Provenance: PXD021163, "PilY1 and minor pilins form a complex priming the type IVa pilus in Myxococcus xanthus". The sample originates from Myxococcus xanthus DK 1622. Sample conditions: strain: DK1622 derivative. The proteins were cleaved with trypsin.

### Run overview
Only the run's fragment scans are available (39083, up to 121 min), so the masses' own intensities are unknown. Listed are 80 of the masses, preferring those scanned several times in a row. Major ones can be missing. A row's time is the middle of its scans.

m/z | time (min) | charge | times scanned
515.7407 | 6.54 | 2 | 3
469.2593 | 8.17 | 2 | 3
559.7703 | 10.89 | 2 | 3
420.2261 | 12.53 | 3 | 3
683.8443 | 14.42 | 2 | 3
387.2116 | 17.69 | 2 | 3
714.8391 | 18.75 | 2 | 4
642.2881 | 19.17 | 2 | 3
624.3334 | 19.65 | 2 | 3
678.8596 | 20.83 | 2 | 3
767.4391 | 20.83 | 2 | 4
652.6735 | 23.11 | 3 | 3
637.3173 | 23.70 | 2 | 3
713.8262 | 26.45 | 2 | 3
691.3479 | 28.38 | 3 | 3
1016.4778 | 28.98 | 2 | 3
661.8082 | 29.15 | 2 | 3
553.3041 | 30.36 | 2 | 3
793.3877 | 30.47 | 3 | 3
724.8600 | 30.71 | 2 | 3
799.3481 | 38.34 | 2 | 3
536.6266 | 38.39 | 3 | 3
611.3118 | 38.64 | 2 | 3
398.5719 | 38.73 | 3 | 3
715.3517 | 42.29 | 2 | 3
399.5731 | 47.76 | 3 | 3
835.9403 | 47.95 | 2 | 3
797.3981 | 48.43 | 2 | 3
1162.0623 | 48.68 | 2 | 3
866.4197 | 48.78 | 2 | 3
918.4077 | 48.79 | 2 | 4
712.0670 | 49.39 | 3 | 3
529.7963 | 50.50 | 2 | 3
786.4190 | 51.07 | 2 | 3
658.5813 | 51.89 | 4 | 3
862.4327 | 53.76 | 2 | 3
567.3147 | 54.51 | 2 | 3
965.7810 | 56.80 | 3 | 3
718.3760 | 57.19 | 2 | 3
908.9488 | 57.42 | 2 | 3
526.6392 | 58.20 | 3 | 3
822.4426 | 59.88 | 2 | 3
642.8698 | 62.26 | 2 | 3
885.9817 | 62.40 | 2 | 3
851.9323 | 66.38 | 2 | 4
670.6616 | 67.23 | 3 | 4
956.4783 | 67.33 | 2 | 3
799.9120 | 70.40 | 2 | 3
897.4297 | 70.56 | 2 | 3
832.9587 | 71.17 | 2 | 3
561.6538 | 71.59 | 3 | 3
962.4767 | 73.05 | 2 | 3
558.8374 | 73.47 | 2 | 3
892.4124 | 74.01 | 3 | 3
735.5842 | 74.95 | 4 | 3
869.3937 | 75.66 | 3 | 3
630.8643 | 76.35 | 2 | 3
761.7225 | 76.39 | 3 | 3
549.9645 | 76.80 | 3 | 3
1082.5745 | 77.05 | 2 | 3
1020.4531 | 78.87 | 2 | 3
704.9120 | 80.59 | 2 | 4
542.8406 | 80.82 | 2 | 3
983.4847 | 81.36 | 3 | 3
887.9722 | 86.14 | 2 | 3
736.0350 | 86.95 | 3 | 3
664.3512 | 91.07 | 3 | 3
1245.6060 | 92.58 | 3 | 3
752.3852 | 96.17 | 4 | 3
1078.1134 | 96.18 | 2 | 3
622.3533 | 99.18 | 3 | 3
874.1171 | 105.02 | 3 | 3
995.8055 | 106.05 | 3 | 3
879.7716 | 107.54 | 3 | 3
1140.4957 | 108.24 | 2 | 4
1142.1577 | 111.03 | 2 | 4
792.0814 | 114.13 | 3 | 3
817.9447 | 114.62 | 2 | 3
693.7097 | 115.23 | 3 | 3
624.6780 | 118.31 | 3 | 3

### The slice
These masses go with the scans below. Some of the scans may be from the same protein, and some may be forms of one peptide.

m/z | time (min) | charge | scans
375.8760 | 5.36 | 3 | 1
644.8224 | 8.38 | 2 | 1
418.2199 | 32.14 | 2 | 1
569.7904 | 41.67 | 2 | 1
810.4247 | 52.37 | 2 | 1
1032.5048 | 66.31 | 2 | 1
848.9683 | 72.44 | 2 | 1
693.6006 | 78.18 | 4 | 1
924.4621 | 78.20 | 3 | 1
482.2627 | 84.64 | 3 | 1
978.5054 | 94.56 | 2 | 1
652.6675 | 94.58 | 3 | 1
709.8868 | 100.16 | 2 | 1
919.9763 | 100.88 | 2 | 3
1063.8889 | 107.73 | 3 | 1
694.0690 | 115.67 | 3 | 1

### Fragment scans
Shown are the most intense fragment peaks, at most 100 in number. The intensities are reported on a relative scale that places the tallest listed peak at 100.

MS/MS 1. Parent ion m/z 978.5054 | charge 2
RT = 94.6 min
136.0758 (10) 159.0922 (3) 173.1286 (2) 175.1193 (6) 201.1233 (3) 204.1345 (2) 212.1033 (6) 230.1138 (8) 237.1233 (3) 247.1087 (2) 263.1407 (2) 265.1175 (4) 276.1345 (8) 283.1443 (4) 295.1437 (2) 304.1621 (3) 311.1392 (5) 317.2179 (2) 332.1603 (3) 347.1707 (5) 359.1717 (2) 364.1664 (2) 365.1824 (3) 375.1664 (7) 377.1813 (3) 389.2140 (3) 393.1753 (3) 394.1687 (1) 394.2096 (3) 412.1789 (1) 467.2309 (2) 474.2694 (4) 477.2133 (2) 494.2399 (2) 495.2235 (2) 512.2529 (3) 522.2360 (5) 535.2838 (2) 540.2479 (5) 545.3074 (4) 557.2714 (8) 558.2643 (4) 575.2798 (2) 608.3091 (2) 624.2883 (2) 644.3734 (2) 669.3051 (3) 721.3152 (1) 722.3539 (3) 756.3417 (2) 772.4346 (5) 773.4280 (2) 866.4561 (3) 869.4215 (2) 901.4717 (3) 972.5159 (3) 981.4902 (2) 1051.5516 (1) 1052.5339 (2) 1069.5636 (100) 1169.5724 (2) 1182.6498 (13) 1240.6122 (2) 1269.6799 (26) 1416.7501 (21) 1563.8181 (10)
Peaks accounted for: 175.1193 -> y1 +R, 304.1621 -> y2 +E, 474.2694 -> y4 +GL, 545.3074 -> y5 +A, 644.3734 -> y6 +V, 772.4346 -> y7 +Q, 901.4717 -> y8 +E, 972.5159 -> y9 +A, 1069.5636 -> y10 +P, 535.2838 -> y10(2+), 1182.6498 -> y11 +L, 1269.6799 -> y12 +S, 1416.7501 -> y13 +F, 1563.8181 -> y14 +F, 230.1138 -> b3 +GAT, 393.1753 -> b4 +Y, 540.2479 -> b5 +F, 1051.5516 -> y10-H2O, 1052.5339 -> y10-NH3, 212.1033 -> b3-H2O, 375.1664 -> b4-H2O, 522.2360 -> b5-H2O, 669.3051 -> b6-H2O, 756.3417 -> b7-H2O, 869.4215 -> b8-H2O, 365.1824 -> a4, 512.2529 -> a5, 173.1286 -> internal SL-CO, 201.1233 -> internal SL, 237.1233 -> internal TY-CO, 247.1087 -> internal TY-H2O, 265.1175 -> internal TY, 283.1443 -> internal YF-CO, 295.1437 -> internal FF, 311.1392 -> internal YF, 136.0758 -> immonium Y
Peptide candidates:
1. GATYFFSLPAEQVAGLER - 90%
From: Non-ribosomal peptide synthetase/polyketide synthase (MXAN_3779, Q1D5W2)

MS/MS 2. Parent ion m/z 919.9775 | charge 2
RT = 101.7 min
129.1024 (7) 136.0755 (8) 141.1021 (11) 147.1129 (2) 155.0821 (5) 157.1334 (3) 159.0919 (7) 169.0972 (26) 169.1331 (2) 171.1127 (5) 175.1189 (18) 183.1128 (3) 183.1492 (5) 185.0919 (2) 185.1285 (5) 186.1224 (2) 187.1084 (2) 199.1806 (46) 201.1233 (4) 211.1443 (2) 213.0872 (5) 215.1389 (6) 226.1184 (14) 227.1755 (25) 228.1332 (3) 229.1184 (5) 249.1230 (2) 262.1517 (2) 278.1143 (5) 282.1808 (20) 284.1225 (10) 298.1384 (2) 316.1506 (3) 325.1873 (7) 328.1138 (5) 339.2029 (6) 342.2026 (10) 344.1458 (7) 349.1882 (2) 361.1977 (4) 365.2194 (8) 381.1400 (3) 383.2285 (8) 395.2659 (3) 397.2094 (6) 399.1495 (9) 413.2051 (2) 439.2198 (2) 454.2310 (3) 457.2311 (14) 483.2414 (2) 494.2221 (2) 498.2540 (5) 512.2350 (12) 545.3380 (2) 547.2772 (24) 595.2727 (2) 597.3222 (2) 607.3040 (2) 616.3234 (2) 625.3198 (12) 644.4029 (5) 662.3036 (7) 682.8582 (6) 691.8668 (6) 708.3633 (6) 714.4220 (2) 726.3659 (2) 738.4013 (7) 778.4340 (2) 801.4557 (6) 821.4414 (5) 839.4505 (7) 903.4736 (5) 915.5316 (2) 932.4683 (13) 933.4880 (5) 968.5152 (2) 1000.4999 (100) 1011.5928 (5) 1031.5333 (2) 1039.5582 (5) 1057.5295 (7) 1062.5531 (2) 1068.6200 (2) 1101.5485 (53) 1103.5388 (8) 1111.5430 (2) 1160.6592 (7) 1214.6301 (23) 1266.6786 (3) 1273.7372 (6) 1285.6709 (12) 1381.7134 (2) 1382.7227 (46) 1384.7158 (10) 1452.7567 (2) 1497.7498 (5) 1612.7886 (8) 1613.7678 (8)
Peaks accounted for: 175.1189 -> y1 +R, 361.1977 -> y2 +W, 547.2772 -> y3 +W, 662.3036 -> y4 +D, 1000.4999 -> y7 +PQL, 1101.5485 -> y8 +T, 1214.6301 -> y9 +L, 1285.6709 -> y10 +A, 1382.7227 -> y11 +P, 691.8668 -> y11(2+), 1497.7498 -> y12 +D, 1612.7886 -> y13 +D, 227.1755 -> b2 +LL, 342.2026 -> b3 +D, 457.2311 -> b4 +D, 625.3198 -> b6 +PA, 738.4013 -> b7 +L, 839.4505 -> b8 +T, 682.8582 -> y11-H2O(2+), 439.2198 -> b4-H2O, 607.3040 -> b6-H2O, 821.4414 -> b8-H2O, 199.1806 -> a2, 597.3222 -> a6, 141.1021 -> internal PA-CO, 157.1334 -> internal AL-CO, 169.0972 -> internal PA, 185.0919 -> internal DP-CO, 185.1285 -> internal AL, 201.1233 -> internal LD-CO, 213.0872 -> internal DP, 215.1389 -> internal LT, 226.1184 -> internal PQ, 229.1184 -> internal LD, 282.1808 -> internal PAL, 284.1225 -> internal DPA, 328.1138 -> internal DDP, 339.2029 -> internal PQL, 344.1458 -> internal LDD, 383.2285 -> internal PALT, 397.2094 -> internal DPAL, 399.1495 -> internal DDPA, 454.2310 -> internal PQLD, 159.0919 -> immonium W
Peptide candidates:
1. LLDDPALTPQLDWWR - 99%
From: Non-ribosomal peptide synthetase/polyketide synthase (MXAN_3779, Q1D5W2)

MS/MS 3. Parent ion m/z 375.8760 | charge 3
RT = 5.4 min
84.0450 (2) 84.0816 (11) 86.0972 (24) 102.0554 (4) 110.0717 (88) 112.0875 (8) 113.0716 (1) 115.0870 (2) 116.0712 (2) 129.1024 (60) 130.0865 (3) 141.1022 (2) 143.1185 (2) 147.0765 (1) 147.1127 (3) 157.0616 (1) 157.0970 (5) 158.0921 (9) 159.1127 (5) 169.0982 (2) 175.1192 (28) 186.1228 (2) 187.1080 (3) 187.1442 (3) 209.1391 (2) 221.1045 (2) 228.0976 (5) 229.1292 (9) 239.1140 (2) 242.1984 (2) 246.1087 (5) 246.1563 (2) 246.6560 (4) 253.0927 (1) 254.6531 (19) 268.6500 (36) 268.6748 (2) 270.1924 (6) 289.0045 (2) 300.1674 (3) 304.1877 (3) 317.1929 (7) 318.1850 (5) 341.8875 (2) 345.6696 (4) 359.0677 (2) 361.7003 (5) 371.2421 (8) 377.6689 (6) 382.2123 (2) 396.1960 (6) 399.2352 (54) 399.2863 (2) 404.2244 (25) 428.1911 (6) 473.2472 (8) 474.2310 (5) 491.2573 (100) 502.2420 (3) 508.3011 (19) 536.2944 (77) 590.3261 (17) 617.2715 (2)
Peaks accounted for: 175.1192 -> y1 +R, 246.1563 -> y2 +A, 317.1929 -> y3 +A, 404.2244 -> y4 +S, 491.2573 -> y5 +S, 590.3261 -> y6 +V, 270.1924 -> b2 +RL, 399.2352 -> b3 +E, 536.2944 -> b4 +H, 268.6500 -> b4(2+), 318.1850 -> b5(2+) +V, 361.7003 -> b6(2+) +S, 158.0921 -> y1-NH3, 229.1292 -> y2-NH3, 300.1674 -> y3-NH3, 473.2472 -> y5-H2O, 474.2310 -> y5-NH3, 382.2123 -> b3-NH3, 242.1984 -> a2, 371.2421 -> a3, 508.3011 -> a4, 159.1127 -> internal VS-CO, 169.0982 -> internal VS-H2O, 187.1080 -> internal VS, 228.0976 -> internal SSA-H2O, 246.1087 -> internal SSA, 84.0450 -> immonium E-H2O, 86.0972 -> immonium L/I, 102.0554 -> immonium E, 110.0717 -> immonium H, 112.0875 -> immonium R-NH3
Peptide candidates:
1. RLEHVSSAAR - 99%
From: Non-ribosomal peptide synthetase/polyketide synthase (MXAN_3779, Q1D5W2)

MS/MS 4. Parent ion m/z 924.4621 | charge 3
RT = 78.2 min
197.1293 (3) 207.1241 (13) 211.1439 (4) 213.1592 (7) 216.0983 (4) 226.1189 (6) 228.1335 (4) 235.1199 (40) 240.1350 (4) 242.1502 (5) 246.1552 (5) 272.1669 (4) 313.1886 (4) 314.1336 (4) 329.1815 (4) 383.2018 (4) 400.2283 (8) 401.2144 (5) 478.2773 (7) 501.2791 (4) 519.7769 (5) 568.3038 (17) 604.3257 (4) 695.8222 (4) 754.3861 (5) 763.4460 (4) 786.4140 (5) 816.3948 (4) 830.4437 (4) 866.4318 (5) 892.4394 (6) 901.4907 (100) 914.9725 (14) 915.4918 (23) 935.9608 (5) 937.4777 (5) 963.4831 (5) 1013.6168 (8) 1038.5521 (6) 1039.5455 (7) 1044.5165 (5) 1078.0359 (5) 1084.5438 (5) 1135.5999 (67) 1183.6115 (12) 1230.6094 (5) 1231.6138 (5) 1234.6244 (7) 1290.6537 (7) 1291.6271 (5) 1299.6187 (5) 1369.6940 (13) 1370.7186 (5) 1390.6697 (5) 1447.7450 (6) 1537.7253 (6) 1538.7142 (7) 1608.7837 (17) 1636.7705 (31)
Peaks accounted for: 246.1552 -> y2 +AR, 400.2283 -> y4 +PG, 329.1815 -> y7(2+) +SAV, 901.4907 -> y9 +PF, 1038.5521 -> y10 +H, 519.7769 -> y10(2+), 1135.5999 -> y11 +P, 568.3038 -> y11(2+), 1084.5438 -> y20(2+), 604.3257 -> b5, 816.3948 -> b7 +PD, 1230.6094 -> b11, 1390.6697 -> b12 +C[Carbamidomethyl], 695.8222 -> b12(2+), 1537.7253 -> b13 +F, 1636.7705 -> b14 +V, 935.9608 -> b16(2+) +PH, 383.2018 -> y4-NH3, 786.4140 -> y8-H2O, 1608.7837 -> a14, 197.1293 -> internal VP, 207.1241 -> internal PH-CO, 226.1189 -> internal PGA, 228.1335 -> internal LN, 235.1199 -> internal PH, 1231.6138 -> b11 13C
Peptide candidates:
1. GYLNRPDLTAEC[Carbamidomethyl]FVPHPFSAVPGAR - 90%
From: Non-ribosomal peptide synthetase/polyketide synthase (MXAN_3779, Q1D5W2)

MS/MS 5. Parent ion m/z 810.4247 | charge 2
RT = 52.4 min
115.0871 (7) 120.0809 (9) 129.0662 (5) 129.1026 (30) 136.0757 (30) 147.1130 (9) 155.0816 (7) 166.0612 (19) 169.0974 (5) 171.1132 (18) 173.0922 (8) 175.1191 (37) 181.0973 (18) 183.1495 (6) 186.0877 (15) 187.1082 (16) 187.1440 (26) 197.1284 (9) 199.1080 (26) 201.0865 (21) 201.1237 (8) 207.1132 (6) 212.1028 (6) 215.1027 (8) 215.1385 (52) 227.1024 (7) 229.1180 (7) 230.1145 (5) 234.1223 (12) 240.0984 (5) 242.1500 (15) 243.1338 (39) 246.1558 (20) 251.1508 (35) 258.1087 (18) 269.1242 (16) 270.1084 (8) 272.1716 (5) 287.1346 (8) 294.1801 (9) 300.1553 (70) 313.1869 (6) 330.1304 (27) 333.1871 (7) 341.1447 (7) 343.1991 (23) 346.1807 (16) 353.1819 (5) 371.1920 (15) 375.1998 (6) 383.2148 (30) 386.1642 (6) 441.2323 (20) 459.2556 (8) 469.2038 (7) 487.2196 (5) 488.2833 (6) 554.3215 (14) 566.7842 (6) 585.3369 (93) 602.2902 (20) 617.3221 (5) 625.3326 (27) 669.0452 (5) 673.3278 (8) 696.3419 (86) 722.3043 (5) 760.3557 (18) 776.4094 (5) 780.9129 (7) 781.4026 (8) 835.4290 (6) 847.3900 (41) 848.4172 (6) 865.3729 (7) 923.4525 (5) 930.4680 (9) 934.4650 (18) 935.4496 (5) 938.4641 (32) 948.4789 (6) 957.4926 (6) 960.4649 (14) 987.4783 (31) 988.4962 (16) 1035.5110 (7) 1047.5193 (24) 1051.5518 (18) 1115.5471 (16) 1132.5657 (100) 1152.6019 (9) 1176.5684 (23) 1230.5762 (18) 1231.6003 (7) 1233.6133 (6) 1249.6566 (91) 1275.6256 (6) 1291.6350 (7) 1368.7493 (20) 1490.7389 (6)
Peaks accounted for: 175.1191 -> y1 +R, 246.1558 -> y2 +A, 383.2148 -> y3 +H, 696.3419 -> y6 +PTD, 938.4641 -> y8 +EL, 1051.5518 -> y9 +L, 1152.6019 -> y10 +T, 1249.6566 -> y11 +P, 625.3326 -> y11(2+), 243.1338 -> b2 +LE, 300.1553 -> b3 +G, 371.1920 -> b4 +A, 353.1819 -> b4-H2O, 215.1385 -> a2, 343.1991 -> a4, 240.0984 -> internal EGA-H2O, 258.1087 -> internal EGA, 441.2323 -> internal PTLE, 554.3215 -> internal PTLEL
Peptide candidates:
1. LEGAPTLELPTDHAR - 99%
From: Non-ribosomal peptide synthetase/polyketide synthase (MXAN_3779, Q1D5W2)

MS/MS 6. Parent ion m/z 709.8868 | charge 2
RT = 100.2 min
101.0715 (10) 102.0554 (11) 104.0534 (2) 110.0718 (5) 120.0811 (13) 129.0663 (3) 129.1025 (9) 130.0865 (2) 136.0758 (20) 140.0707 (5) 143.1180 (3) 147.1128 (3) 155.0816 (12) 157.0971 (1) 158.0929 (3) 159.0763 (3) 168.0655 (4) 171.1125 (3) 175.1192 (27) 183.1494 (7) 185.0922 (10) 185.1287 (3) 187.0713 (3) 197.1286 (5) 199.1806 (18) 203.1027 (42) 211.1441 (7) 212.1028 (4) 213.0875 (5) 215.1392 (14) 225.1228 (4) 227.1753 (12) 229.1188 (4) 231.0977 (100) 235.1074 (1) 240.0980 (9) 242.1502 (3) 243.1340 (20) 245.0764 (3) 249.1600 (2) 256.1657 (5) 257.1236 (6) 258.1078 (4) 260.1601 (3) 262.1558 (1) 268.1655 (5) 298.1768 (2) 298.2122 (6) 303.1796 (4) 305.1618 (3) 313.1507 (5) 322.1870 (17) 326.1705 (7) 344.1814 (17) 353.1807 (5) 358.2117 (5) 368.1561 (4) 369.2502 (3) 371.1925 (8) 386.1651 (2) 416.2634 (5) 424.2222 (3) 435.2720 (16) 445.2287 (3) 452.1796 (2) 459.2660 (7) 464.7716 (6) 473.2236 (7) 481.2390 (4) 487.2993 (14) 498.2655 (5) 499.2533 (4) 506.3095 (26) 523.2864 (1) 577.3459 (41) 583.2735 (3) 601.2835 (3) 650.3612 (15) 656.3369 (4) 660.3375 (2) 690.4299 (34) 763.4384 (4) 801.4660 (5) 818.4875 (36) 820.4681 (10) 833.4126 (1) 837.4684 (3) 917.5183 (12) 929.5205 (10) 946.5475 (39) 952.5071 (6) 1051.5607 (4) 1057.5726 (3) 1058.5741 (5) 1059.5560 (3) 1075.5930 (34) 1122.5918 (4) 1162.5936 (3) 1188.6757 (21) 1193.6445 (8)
Peaks accounted for: 175.1192 -> y1 +R, 322.1870 -> y2 +F, 435.2720 -> y3 +L, 506.3095 -> y4 +A, 577.3459 -> y5 +A, 690.4299 -> y6 +L, 818.4875 -> y7 +Q, 946.5475 -> y8 +Q, 1075.5930 -> y9 +E, 1188.6757 -> y10 +L, 231.0977 -> b2 +TE, 344.1814 -> b3 +L, 473.2236 -> b4 +E, 601.2835 -> b5 +Q, 158.0929 -> y1-NH3, 305.1618 -> y2-NH3, 801.4660 -> y7-NH3, 929.5205 -> y8-NH3, 1057.5726 -> y9-H2O, 650.3612 -> y11-H2O(2+), 213.0875 -> b2-H2O, 326.1705 -> b3-H2O, 583.2735 -> b5-H2O, 203.1027 -> a2, 445.2287 -> a4, 185.1287 -> internal LA, 215.1392 -> internal EL-CO, 225.1228 -> internal EL-H2O, 240.0980 -> internal EQ-H2O, 242.1502 -> internal QL, 243.1340 -> internal EL, 256.1657 -> internal LAA, 257.1236 -> internal QQ, 258.1078 -> internal EQ, 353.1807 -> internal LEQ-H2O, 368.1561 -> internal EQQ-H2O, 369.2502 -> internal LAAL, 371.1925 -> internal LEQ, 386.1651 -> internal EQQ, 499.2533 -> internal LEQQ, 101.0715 -> immonium Q, 102.0554 -> immonium E, 120.0811 -> immonium F
Peptide candidates:
1. TELEQQLAALFR - 99%
From: Non-ribosomal peptide synthetase/polyketide synthase (MXAN_3779, Q1D5W2)
Another precursor seems to contribute: AGTTPLFYLDEPGLYALQR (3+, m/z 709.03): 129.0663 -> b2, 303.1796 -> y2, 416.2634 -> y3, 487.2993 -> y4, 820.4681 -> y7, 917.5183 -> y8

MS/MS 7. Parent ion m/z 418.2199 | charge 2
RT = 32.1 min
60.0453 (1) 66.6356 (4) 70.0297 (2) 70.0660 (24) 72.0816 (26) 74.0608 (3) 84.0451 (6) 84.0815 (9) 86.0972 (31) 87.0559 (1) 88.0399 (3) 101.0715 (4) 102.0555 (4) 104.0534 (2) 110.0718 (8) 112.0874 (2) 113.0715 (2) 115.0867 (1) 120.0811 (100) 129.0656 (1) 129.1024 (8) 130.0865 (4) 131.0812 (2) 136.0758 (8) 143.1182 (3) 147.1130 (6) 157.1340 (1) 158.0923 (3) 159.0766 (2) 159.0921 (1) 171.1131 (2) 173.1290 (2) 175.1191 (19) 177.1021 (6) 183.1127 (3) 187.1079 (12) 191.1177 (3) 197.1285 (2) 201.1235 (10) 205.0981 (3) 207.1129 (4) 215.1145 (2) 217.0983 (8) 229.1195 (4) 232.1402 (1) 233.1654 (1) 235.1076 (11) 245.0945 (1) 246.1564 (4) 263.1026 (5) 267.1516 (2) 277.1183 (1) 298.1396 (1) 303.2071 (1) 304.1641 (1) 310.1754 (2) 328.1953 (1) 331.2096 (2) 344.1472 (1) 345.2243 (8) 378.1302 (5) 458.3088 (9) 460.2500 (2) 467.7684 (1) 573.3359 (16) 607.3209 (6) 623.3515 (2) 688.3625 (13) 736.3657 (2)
Peaks accounted for: 175.1191 -> y1 +R, 246.1564 -> y2 +A, 345.2243 -> y3 +V, 458.3088 -> y4 +L, 573.3359 -> y5 +D, 688.3625 -> y6 +D, 263.1026 -> b2 +FD, 378.1302 -> b3 +D, 158.0923 -> y1-NH3, 328.1953 -> y3-NH3, 245.0945 -> b2-H2O, 235.1076 -> a2, 143.1182 -> internal VA-CO, 171.1131 -> internal VA, 201.1235 -> internal DL-CO, 229.1195 -> internal DL, 344.1472 -> internal DDL, 72.0816 -> immonium V, 86.0972 -> immonium L/I, 88.0399 -> immonium D, 112.0874 -> immonium R-NH3, 120.0811 -> immonium F
Peptide candidates:
1. FDDLVAR - 99%
From: Non-ribosomal peptide synthetase/polyketide synthase (MXAN_3779, Q1D5W2)

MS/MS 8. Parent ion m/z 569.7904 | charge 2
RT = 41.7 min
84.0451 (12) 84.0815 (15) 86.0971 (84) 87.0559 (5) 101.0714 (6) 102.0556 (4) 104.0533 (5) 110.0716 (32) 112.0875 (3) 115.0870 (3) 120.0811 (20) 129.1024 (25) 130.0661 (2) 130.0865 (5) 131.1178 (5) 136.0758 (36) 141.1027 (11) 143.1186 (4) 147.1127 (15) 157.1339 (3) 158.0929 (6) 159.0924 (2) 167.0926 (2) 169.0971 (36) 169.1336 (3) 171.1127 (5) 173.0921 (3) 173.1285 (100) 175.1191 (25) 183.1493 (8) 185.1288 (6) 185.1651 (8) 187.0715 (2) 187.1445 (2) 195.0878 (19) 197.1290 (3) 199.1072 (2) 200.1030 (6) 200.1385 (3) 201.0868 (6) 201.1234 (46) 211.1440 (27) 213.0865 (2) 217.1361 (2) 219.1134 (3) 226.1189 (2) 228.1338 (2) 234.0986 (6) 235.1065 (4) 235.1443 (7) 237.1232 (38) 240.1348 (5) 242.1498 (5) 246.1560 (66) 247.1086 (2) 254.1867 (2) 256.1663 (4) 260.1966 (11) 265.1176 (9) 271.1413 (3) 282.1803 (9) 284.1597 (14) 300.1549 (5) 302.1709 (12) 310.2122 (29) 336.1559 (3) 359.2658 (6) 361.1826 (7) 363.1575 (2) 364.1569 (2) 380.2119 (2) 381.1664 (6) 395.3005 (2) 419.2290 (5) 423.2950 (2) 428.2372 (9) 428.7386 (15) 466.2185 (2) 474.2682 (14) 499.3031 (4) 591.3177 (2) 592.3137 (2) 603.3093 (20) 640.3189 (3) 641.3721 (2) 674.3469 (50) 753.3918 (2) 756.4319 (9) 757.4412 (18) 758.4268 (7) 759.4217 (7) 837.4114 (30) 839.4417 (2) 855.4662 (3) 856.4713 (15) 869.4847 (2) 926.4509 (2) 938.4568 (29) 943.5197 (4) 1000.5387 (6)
Peaks accounted for: 175.1191 -> y1 +R, 246.1560 -> y2 +A, 361.1826 -> y3 +D, 474.2682 -> y4 +L, 603.3093 -> y5 +E, 674.3469 -> y6 +A, 837.4114 -> y7 +Y, 938.4568 -> y8 +T, 201.1234 -> b2 +SL, 302.1709 -> b3 +T, 158.0929 -> y1-NH3, 284.1597 -> b3-H2O, 173.1285 -> a2, 173.0921 -> internal AE-CO, 187.0715 -> internal DA, 201.0868 -> internal AE, 235.1065 -> internal YA, 237.1232 -> internal TY-CO, 247.1086 -> internal TY-H2O, 265.1176 -> internal TY, 300.1549 -> internal LDA, 336.1559 -> internal TYA, 84.0451 -> immonium E-H2O, 86.0971 -> immonium L/I, 102.0556 -> immonium E, 112.0875 -> immonium R-NH3, 136.0758 -> immonium Y
Peptide candidates:
1. SLTYAELDAR - 99%
From: Non-ribosomal peptide synthetase/polyketide synthase (MXAN_3779, Q1D5W2)

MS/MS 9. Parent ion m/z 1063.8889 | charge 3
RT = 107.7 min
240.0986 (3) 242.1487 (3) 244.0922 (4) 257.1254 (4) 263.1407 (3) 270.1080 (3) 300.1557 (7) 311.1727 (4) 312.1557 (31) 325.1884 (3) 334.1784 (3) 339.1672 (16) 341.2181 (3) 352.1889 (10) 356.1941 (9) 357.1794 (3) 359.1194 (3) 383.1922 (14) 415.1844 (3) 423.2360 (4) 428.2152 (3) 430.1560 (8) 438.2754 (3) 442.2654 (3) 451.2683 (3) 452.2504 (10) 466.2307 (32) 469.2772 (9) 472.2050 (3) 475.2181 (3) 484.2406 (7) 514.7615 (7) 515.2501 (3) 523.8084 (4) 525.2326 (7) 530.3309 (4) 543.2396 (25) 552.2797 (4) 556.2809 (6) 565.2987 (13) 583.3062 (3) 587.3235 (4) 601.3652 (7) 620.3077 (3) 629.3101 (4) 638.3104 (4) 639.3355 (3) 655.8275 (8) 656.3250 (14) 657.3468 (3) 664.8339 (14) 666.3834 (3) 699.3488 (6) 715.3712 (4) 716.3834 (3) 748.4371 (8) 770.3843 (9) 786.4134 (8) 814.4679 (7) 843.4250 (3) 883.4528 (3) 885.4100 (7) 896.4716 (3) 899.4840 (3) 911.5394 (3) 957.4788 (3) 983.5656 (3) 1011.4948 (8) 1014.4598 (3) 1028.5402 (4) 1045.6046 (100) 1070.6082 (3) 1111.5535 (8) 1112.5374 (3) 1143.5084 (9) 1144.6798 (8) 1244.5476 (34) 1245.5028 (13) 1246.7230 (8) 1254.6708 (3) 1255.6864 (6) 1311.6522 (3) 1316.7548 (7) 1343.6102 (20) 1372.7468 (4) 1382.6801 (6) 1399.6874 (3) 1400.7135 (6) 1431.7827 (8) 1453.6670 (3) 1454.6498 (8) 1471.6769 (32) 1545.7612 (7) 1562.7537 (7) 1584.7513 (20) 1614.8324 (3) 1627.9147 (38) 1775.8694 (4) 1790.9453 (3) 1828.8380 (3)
Peaks accounted for: 530.3309 -> y5, 601.3652 -> y6 +A, 748.4371 -> y7 +F, 1045.6046 -> y10 +PSL, 1144.6798 -> y11 +V, 1316.7548 -> y13 +AT, 1431.7827 -> y14 +D, 716.3834 -> y14(2+), 1627.9147 -> y16 +PV, 814.4679 -> y16(2+), 1790.9453 -> y17 +Y, 257.1254 -> b2 +QQ, 356.1941 -> b3 +V, 469.2772 -> b4 +L, 657.3468 -> b6 +ST, 843.4250 -> b7 +W, 957.4788 -> b8 +N, 1399.6874 -> b13, 1562.7537 -> b14 +Y, 442.2654 -> y4-NH3, 240.0986 -> b2-NH3, 339.1672 -> b3-NH3, 451.2683 -> b4-H2O, 452.2504 -> b4-NH3, 639.3355 -> b6-H2O, 1011.4948 -> b9-NH3, 1111.5535 -> b10-H2O, 1112.5374 -> b10-NH3, 1311.6522 -> b12-NH3, 1382.6801 -> b13-NH3, 1545.7612 -> b14-NH3, 312.1557 -> internal PVD, 341.2181 -> internal QVL, 383.1922 -> internal PVDA, 475.2181 -> internal YPVD, 484.2406 -> internal PVDAT, 583.3062 -> internal PVDATV
Peptide candidates:
1. QQVLSTWNATQAAYPVDATVPSLFAAQALK - 99%
From: Non-ribosomal peptide synthetase/polyketide synthase (MXAN_3779, Q1D5W2)

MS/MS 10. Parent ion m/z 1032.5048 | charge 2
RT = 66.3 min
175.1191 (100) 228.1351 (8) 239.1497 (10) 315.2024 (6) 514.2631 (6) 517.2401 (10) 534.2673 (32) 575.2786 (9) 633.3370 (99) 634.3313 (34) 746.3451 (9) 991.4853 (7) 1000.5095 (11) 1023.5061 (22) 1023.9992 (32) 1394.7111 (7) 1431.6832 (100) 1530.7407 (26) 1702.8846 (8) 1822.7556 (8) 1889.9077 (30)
Peaks accounted for: 175.1191 -> y1 +R, 534.2673 -> y4 +PFD, 633.3370 -> y5 +V, 514.2631 -> b4, 1431.6832 -> b13, 1889.9077 -> b17, 517.2401 -> y4-NH3, 239.1497 -> b2-NH3, 1023.5061 -> precursor-H2O(2+), 1023.9992 -> precursor-NH3(2+)
Peptide candidates:
1. VREESLAAFANQDVPFDR - 60%
From: Non-ribosomal peptide synthetase/polyketide synthase (MXAN_3779, Q1D5W2), if the peptide is right

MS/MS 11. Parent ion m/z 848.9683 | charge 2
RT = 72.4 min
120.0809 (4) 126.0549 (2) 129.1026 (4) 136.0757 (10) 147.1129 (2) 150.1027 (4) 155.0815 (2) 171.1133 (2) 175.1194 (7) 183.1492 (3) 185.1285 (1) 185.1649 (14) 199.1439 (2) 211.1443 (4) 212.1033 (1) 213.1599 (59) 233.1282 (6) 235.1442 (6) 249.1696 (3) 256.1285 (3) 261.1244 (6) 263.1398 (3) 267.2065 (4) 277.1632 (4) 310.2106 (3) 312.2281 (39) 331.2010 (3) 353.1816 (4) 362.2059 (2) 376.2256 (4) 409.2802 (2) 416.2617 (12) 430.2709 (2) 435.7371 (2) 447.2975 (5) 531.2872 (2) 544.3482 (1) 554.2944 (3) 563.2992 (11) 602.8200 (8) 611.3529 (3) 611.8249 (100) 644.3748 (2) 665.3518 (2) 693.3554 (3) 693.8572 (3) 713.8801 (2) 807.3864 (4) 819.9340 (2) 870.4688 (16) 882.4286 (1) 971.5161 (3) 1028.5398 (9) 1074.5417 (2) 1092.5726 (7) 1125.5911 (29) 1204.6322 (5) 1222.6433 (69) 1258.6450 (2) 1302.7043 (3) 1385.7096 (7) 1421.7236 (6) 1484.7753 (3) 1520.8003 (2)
Peaks accounted for: 175.1194 -> y1 +R, 416.2617 -> y4 +AVA, 531.2872 -> y5 +D, 644.3748 -> y6 +L, 870.4688 -> y8 +PE, 435.7371 -> y8(2+), 971.5161 -> y9 +T, 1028.5398 -> y10 +G, 1125.5911 -> y11 +P, 563.2992 -> y11(2+), 1222.6433 -> y12 +P, 611.8249 -> y12(2+), 1385.7096 -> y13 +Y, 693.3554 -> y13(2+), 1484.7753 -> y14 +V, 213.1599 -> b2 +LV, 312.2281 -> b3 +V, 554.2944 -> y11-H2O(2+), 1204.6322 -> y12-H2O, 602.8200 -> y12-H2O(2+), 185.1649 -> a2, 155.0815 -> internal PG, 171.1133 -> internal AV, 199.1439 -> internal VV, 233.1282 -> internal YP-CO, 235.1442 -> internal VY-CO, 256.1285 -> internal PGT, 261.1244 -> internal YP, 263.1398 -> internal VY, 353.1816 -> internal PPGT, 362.2059 -> internal VVY, 136.0757 -> immonium Y, 693.8572 -> y13(2+) 13C
Peptide candidates:
1. LVVYPPGTPELDAVAR - 99%
From: Non-ribosomal peptide synthetase/polyketide synthase (MXAN_3779, Q1D5W2)

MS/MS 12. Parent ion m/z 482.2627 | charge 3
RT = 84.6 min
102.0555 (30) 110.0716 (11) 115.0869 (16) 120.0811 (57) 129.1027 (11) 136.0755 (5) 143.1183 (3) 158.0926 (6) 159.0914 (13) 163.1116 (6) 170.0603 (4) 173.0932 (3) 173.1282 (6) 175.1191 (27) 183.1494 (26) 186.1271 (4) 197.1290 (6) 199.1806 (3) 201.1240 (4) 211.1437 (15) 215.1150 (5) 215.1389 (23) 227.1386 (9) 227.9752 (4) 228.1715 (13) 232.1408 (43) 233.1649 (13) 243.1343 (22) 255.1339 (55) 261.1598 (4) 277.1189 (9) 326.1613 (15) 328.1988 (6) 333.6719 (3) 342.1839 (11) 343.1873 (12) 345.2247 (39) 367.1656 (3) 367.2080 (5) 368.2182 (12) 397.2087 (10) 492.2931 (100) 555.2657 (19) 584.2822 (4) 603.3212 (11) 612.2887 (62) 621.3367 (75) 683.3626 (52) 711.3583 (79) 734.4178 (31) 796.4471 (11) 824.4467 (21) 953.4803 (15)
Peaks accounted for: 175.1191 -> y1 +R, 232.1408 -> y2 +G, 345.2247 -> y3 +L, 492.2931 -> y4 +F, 621.3367 -> y5 +E, 734.4178 -> y6 +L, 343.1873 -> b2 +WR, 555.2657 -> b4 +PD, 612.2887 -> b5 +G, 711.3583 -> b6 +V, 824.4467 -> b7 +L, 953.4803 -> b8 +E, 158.0926 -> y1-NH3, 215.1150 -> y2-NH3, 328.1988 -> y3-NH3, 603.3212 -> y5-H2O, 326.1613 -> b2-NH3, 683.3626 -> a6, 796.4471 -> a7, 215.1389 -> internal LE-CO, 233.1649 -> internal FL-CO, 243.1343 -> internal LE, 261.1598 -> internal FL, 277.1189 -> internal EF, 102.0555 -> immonium E, 120.0811 -> immonium F, 159.0914 -> immonium W
Peptide candidates:
1. WRPDGVLEFLGR - 99%
From: Non-ribosomal peptide synthetase/polyketide synthase (MXAN_3779, Q1D5W2)

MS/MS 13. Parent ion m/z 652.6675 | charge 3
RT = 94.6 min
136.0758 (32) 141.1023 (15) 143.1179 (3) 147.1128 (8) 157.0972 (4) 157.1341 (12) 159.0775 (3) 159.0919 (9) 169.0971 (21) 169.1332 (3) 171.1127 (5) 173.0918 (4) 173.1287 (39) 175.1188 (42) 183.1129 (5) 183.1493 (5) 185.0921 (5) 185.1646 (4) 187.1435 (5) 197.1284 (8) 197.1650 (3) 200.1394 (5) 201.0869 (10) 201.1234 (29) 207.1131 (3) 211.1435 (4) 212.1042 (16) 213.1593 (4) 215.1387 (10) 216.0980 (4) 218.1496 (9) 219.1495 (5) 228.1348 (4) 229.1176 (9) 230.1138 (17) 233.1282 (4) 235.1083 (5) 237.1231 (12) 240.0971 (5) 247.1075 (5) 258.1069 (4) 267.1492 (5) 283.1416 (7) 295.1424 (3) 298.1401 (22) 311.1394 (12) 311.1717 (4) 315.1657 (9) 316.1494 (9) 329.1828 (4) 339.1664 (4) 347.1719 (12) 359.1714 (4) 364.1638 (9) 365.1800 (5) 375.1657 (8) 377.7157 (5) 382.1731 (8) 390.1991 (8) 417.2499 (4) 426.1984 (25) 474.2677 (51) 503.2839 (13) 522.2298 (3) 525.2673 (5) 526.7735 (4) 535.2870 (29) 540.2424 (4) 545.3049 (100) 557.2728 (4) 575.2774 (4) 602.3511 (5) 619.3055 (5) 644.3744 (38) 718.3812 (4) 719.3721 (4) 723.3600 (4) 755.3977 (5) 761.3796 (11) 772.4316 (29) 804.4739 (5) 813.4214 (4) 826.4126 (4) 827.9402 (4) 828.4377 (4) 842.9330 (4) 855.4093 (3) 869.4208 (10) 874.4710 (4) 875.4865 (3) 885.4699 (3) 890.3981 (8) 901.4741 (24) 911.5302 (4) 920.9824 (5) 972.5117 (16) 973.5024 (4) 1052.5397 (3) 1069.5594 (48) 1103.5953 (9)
Same neutral mass as scan 1, in a different charge state and at about the same time. The peaks in common include that scan's y4, y5, y6, y7, y8, y9, y10 and y10(2+).
Peaks accounted for: 175.1188 -> y1 +R, 417.2499 -> y3 +LE, 474.2677 -> y4 +G, 545.3049 -> y5 +A, 644.3744 -> y6 +V, 772.4316 -> y7 +Q, 901.4741 -> y8 +E, 972.5117 -> y9 +A, 1069.5594 -> y10 +P, 535.2870 -> y10(2+), 230.1138 -> b3 +GAT, 540.2424 -> b5 +YF, 377.7157 -> y7-H2O(2+), 1052.5397 -> y10-NH3, 526.7735 -> y10-NH3(2+), 212.1042 -> b3-H2O, 375.1657 -> b4-H2O, 522.2298 -> b5-H2O, 869.4208 -> b8-H2O, 141.1023 -> internal PA-CO, 143.1179 -> internal VA-CO, 169.0971 -> internal PA, 171.1127 -> internal VA, 173.0918 -> internal AT, 173.1287 -> internal SL-CO, 183.1129 -> internal SL-H2O, 183.1493 -> internal LP-CO, 200.1394 -> internal QV-CO, 201.0869 -> internal AE, 201.1234 -> internal SL, 207.1131 -> internal FS-CO, 211.1435 -> internal LP, 228.1348 -> internal QV, 235.1083 -> internal FS, 240.0971 -> internal EQ-H2O, 258.1069 -> internal EQ, 267.1492 -> internal FF-CO, 295.1424 -> internal FF, 298.1401 -> internal PAE, 311.1394 -> internal YF, 426.1984 -> internal PAEQ, 525.2673 -> internal PAEQV, 136.0758 -> immonium Y
Peptide candidates:
1. GATYFFSLPAEQVAGLER - 99%
From: Non-ribosomal peptide synthetase/polyketide synthase (MXAN_3779, Q1D5W2)

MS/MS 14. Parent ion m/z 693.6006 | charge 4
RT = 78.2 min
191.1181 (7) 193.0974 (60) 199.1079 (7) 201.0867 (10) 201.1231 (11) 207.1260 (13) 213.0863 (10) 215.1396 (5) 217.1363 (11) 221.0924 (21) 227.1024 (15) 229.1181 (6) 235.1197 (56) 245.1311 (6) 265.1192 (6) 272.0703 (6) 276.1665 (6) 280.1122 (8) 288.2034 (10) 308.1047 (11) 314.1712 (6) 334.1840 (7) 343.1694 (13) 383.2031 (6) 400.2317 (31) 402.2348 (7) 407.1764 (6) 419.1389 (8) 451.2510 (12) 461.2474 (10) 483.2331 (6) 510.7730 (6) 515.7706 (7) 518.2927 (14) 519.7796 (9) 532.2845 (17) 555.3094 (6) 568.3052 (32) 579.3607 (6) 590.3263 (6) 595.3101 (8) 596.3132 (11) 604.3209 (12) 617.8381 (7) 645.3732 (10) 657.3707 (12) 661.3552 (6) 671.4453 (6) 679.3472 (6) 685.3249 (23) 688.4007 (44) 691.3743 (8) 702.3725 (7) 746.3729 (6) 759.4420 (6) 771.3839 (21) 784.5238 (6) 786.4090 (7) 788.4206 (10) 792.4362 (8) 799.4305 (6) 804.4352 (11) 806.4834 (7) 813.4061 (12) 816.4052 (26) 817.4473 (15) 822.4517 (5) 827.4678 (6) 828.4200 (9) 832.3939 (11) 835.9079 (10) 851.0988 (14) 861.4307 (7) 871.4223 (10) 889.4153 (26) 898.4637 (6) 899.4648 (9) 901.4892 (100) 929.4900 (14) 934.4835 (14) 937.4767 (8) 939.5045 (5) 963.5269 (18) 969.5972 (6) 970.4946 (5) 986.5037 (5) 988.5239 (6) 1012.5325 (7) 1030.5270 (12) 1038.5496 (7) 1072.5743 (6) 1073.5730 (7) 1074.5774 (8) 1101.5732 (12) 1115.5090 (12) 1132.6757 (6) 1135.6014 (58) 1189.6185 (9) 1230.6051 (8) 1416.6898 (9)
Same neutral mass as scan 4, in a different charge state and at about the same time. The peaks in common include scan 4's b7, b11, y4, y9, y10, y10(2+), y11 and y11(2+).
Peaks accounted for: 400.2317 -> y4, 657.3707 -> y7 +SAV, 804.4352 -> y8 +F, 901.4892 -> y9 +P, 451.2510 -> y9(2+), 1038.5496 -> y10 +H, 519.7796 -> y10(2+), 1135.6014 -> y11 +P, 568.3052 -> y11(2+), 617.8381 -> y12(2+) +V, 691.3743 -> y13(2+) +F, 461.2474 -> y13(3+), 771.3839 -> y14(2+) +C[Carbamidomethyl], 835.9079 -> y15(2+) +E, 871.4223 -> y16(2+) +A, 813.4061 -> y22(3+), 851.0988 -> y23(3+) +L, 679.3472 -> y24(4+) +Y, 221.0924 -> b2 +GY, 604.3209 -> b5 +LNR, 816.4052 -> b7 +PD, 929.4900 -> b8 +L, 1030.5270 -> b9 +T, 515.7706 -> b9(2+), 1101.5732 -> b10 +A, 1230.6051 -> b11 +E, 383.2031 -> y4-NH3, 510.7730 -> y10-H2O(2+), 1012.5325 -> b9-H2O, 193.0974 -> a2, 1073.5730 -> a10, 201.0867 -> internal AE, 201.1231 -> internal DL-CO, 207.1260 -> internal PH-CO, 213.0863 -> internal PD, 215.1396 -> internal LT, 229.1181 -> internal DL, 235.1197 -> internal PH, 245.1311 -> internal PF, 280.1122 -> internal C[Carbamidomethyl]F-CO, 308.1047 -> internal C[Carbamidomethyl]F, 407.1764 -> internal C[Carbamidomethyl]FV, 483.2331 -> internal NRPD, 1074.5774 -> a10 13C
Peptide candidates:
1. GYLNRPDLTAEC[Carbamidomethyl]FVPHPFSAVPGAR - 99%
From: Non-ribosomal peptide synthetase/polyketide synthase (MXAN_3779, Q1D5W2)

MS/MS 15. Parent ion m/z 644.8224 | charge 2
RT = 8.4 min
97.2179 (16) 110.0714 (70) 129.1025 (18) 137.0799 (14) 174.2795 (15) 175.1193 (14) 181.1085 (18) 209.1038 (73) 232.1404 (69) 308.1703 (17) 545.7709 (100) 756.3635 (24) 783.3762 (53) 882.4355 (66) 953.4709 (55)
Peaks accounted for: 175.1193 -> y1 +R, 232.1404 -> y2 +G, 783.3762 -> y7, 882.4355 -> y8 +V, 953.4709 -> y9 +A, 545.7709 -> y10(2+) +H, 308.1703 -> a3, 181.1085 -> internal HA-CO, 209.1038 -> internal HA, 110.0714 -> immonium H
Peptide candidates:
1. TPHAVAVEHDGR - 99%
From: Non-ribosomal peptide synthetase/polyketide synthase (MXAN_3779, Q1D5W2)

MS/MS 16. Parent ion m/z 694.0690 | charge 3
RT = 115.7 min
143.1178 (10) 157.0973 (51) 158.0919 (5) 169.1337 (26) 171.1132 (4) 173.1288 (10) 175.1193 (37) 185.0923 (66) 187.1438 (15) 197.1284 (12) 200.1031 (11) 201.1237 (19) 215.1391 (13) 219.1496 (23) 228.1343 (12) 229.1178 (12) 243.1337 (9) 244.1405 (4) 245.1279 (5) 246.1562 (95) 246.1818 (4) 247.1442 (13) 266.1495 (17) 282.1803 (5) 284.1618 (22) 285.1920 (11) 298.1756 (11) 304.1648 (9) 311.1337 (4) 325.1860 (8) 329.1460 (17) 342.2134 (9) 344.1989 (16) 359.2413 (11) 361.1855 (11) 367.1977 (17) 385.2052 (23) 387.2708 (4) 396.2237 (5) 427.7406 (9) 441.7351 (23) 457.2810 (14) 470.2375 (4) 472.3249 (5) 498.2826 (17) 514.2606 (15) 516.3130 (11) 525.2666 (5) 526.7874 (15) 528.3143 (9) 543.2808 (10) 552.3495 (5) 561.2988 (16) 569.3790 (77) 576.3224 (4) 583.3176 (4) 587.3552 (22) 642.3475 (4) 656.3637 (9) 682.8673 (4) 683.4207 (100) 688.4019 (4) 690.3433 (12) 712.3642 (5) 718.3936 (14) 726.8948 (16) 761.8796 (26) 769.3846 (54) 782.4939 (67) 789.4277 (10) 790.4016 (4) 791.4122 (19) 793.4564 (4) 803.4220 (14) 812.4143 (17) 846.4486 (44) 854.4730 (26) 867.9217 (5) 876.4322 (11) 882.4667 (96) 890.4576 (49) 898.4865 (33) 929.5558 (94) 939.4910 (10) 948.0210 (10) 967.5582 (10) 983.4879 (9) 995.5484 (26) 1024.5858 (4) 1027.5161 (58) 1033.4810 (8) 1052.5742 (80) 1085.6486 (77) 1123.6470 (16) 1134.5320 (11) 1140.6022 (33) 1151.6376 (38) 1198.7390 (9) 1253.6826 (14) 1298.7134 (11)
Peaks accounted for: 175.1193 -> y1 +R, 359.2413 -> y3 +AL, 472.3249 -> y4 +L, 569.3790 -> y5 +P, 285.1920 -> y5(2+), 683.4207 -> y6 +N, 342.2134 -> y6(2+), 782.4939 -> y7 +V, 929.5558 -> y8 +F, 1085.6486 -> y10 +GV, 1198.7390 -> y11 +I, 244.1405 -> b2 +SR, 470.2375 -> b4 +PE, 583.3176 -> b5 +L, 712.3642 -> b6 +E, 769.3846 -> b7 +G, 882.4667 -> b8 +L, 441.7351 -> b8(2+), 995.5484 -> b9 +I, 498.2826 -> b9(2+), 1052.5742 -> b10 +G, 526.7874 -> b10(2+), 1151.6376 -> b11 +V, 576.3224 -> b11(2+), 1298.7134 -> b12 +F, 158.0919 -> y1-NH3, 552.3495 -> y5-NH3, 854.4730 -> a8, 967.5582 -> a9, 1024.5858 -> a10, 1123.6470 -> a11, 688.4019 -> precursor-NH3(3+), 143.1178 -> internal GL-CO, 157.0973 -> internal GV, 171.1132 -> internal GL, 215.1391 -> internal EL-CO, 219.1496 -> internal VF-CO, 243.1337 -> internal EL, 247.1442 -> internal VF, 282.1803 -> internal PLA, 304.1648 -> internal GVF, 325.1860 -> internal NPL, 396.2237 -> internal NPLA
Peptide candidates:
1. SRPELEGLIGVFVNPLALR - 99%
From: Non-ribosomal peptide synthetase/polyketide synthase (MXAN_3779, Q1D5W2)
Another precursor seems to contribute: SPVTLEAQIIHSLESLDAR (3+, m/z 693.71): 185.0923 -> b2, 246.1562 -> y2, 284.1618 -> b3, 361.1855 -> y3, 561.2988 -> y5, 690.3433 -> y6, 803.4220 -> y7, 890.4576 -> y8, 1027.5161 -> y9, 1140.6022 -> y10, 1253.6826 -> y11

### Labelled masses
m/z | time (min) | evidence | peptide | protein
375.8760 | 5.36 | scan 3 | RLEHVSSAAR | Non-ribosomal peptide synthetase/polyketide synthase (Q1D5W2)
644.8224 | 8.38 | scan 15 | TPHAVAVEHDGR | Non-ribosomal peptide synthetase/polyketide synthase (Q1D5W2)
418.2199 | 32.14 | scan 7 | FDDLVAR | Non-ribosomal peptide synthetase/polyketide synthase (Q1D5W2)
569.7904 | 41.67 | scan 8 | SLTYAELDAR | Non-ribosomal peptide synthetase/polyketide synthase (Q1D5W2)
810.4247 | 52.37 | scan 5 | LEGAPTLELPTDHAR | Non-ribosomal peptide synthetase/polyketide synthase (Q1D5W2)
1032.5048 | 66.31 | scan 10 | VREESLAAFANQDVPFDR (uncertain) | Non-ribosomal peptide synthetase/polyketide synthase (Q1D5W2), if the peptide is right
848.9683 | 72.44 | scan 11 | LVVYPPGTPELDAVAR | Non-ribosomal peptide synthetase/polyketide synthase (Q1D5W2)
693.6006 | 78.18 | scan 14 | GYLNRPDLTAEC[Carbamidomethyl]FVPHPFSAVPGAR | Non-ribosomal peptide synthetase/polyketide synthase (Q1D5W2)
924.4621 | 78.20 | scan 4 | GYLNRPDLTAEC[Carbamidomethyl]FVPHPFSAVPGAR | Non-ribosomal peptide synthetase/polyketide synthase (Q1D5W2)
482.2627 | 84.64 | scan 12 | WRPDGVLEFLGR | Non-ribosomal peptide synthetase/polyketide synthase (Q1D5W2)
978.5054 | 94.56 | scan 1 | GATYFFSLPAEQVAGLER | Non-ribosomal peptide synthetase/polyketide synthase (Q1D5W2)
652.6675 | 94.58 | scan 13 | GATYFFSLPAEQVAGLER | Non-ribosomal peptide synthetase/polyketide synthase (Q1D5W2)
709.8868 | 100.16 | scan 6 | TELEQQLAALFR | Non-ribosomal peptide synthetase/polyketide synthase (Q1D5W2)
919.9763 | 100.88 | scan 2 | LLDDPALTPQLDWWR | Non-ribosomal peptide synthetase/polyketide synthase (Q1D5W2)
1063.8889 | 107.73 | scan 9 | QQVLSTWNATQAAYPVDATVPSLFAAQALK | Non-ribosomal peptide synthetase/polyketide synthase (Q1D5W2)
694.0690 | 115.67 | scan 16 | SRPELEGLIGVFVNPLALR | Non-ribosomal peptide synthetase/polyketide synthase (Q1D5W2)

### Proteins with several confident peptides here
- Scans 1, 2, 3, 4, 5, 6, 7, 8, 9, 11, 12, 13, 14, 15 and 16: 13 peptides of Non-ribosomal peptide synthetase/polyketide synthase (MXAN_3779, Q1D5W2). These scans cover residues 2373-2387, 2479-2485, 2658-2667, 2721-2730, 2844-2859, 2982-3006, 3016-3027, 3138-3149, 3412-3426, 3451-3468, 3508-3526 and 3674-3715 of its 14274 residues. Scan 10 may belong here too.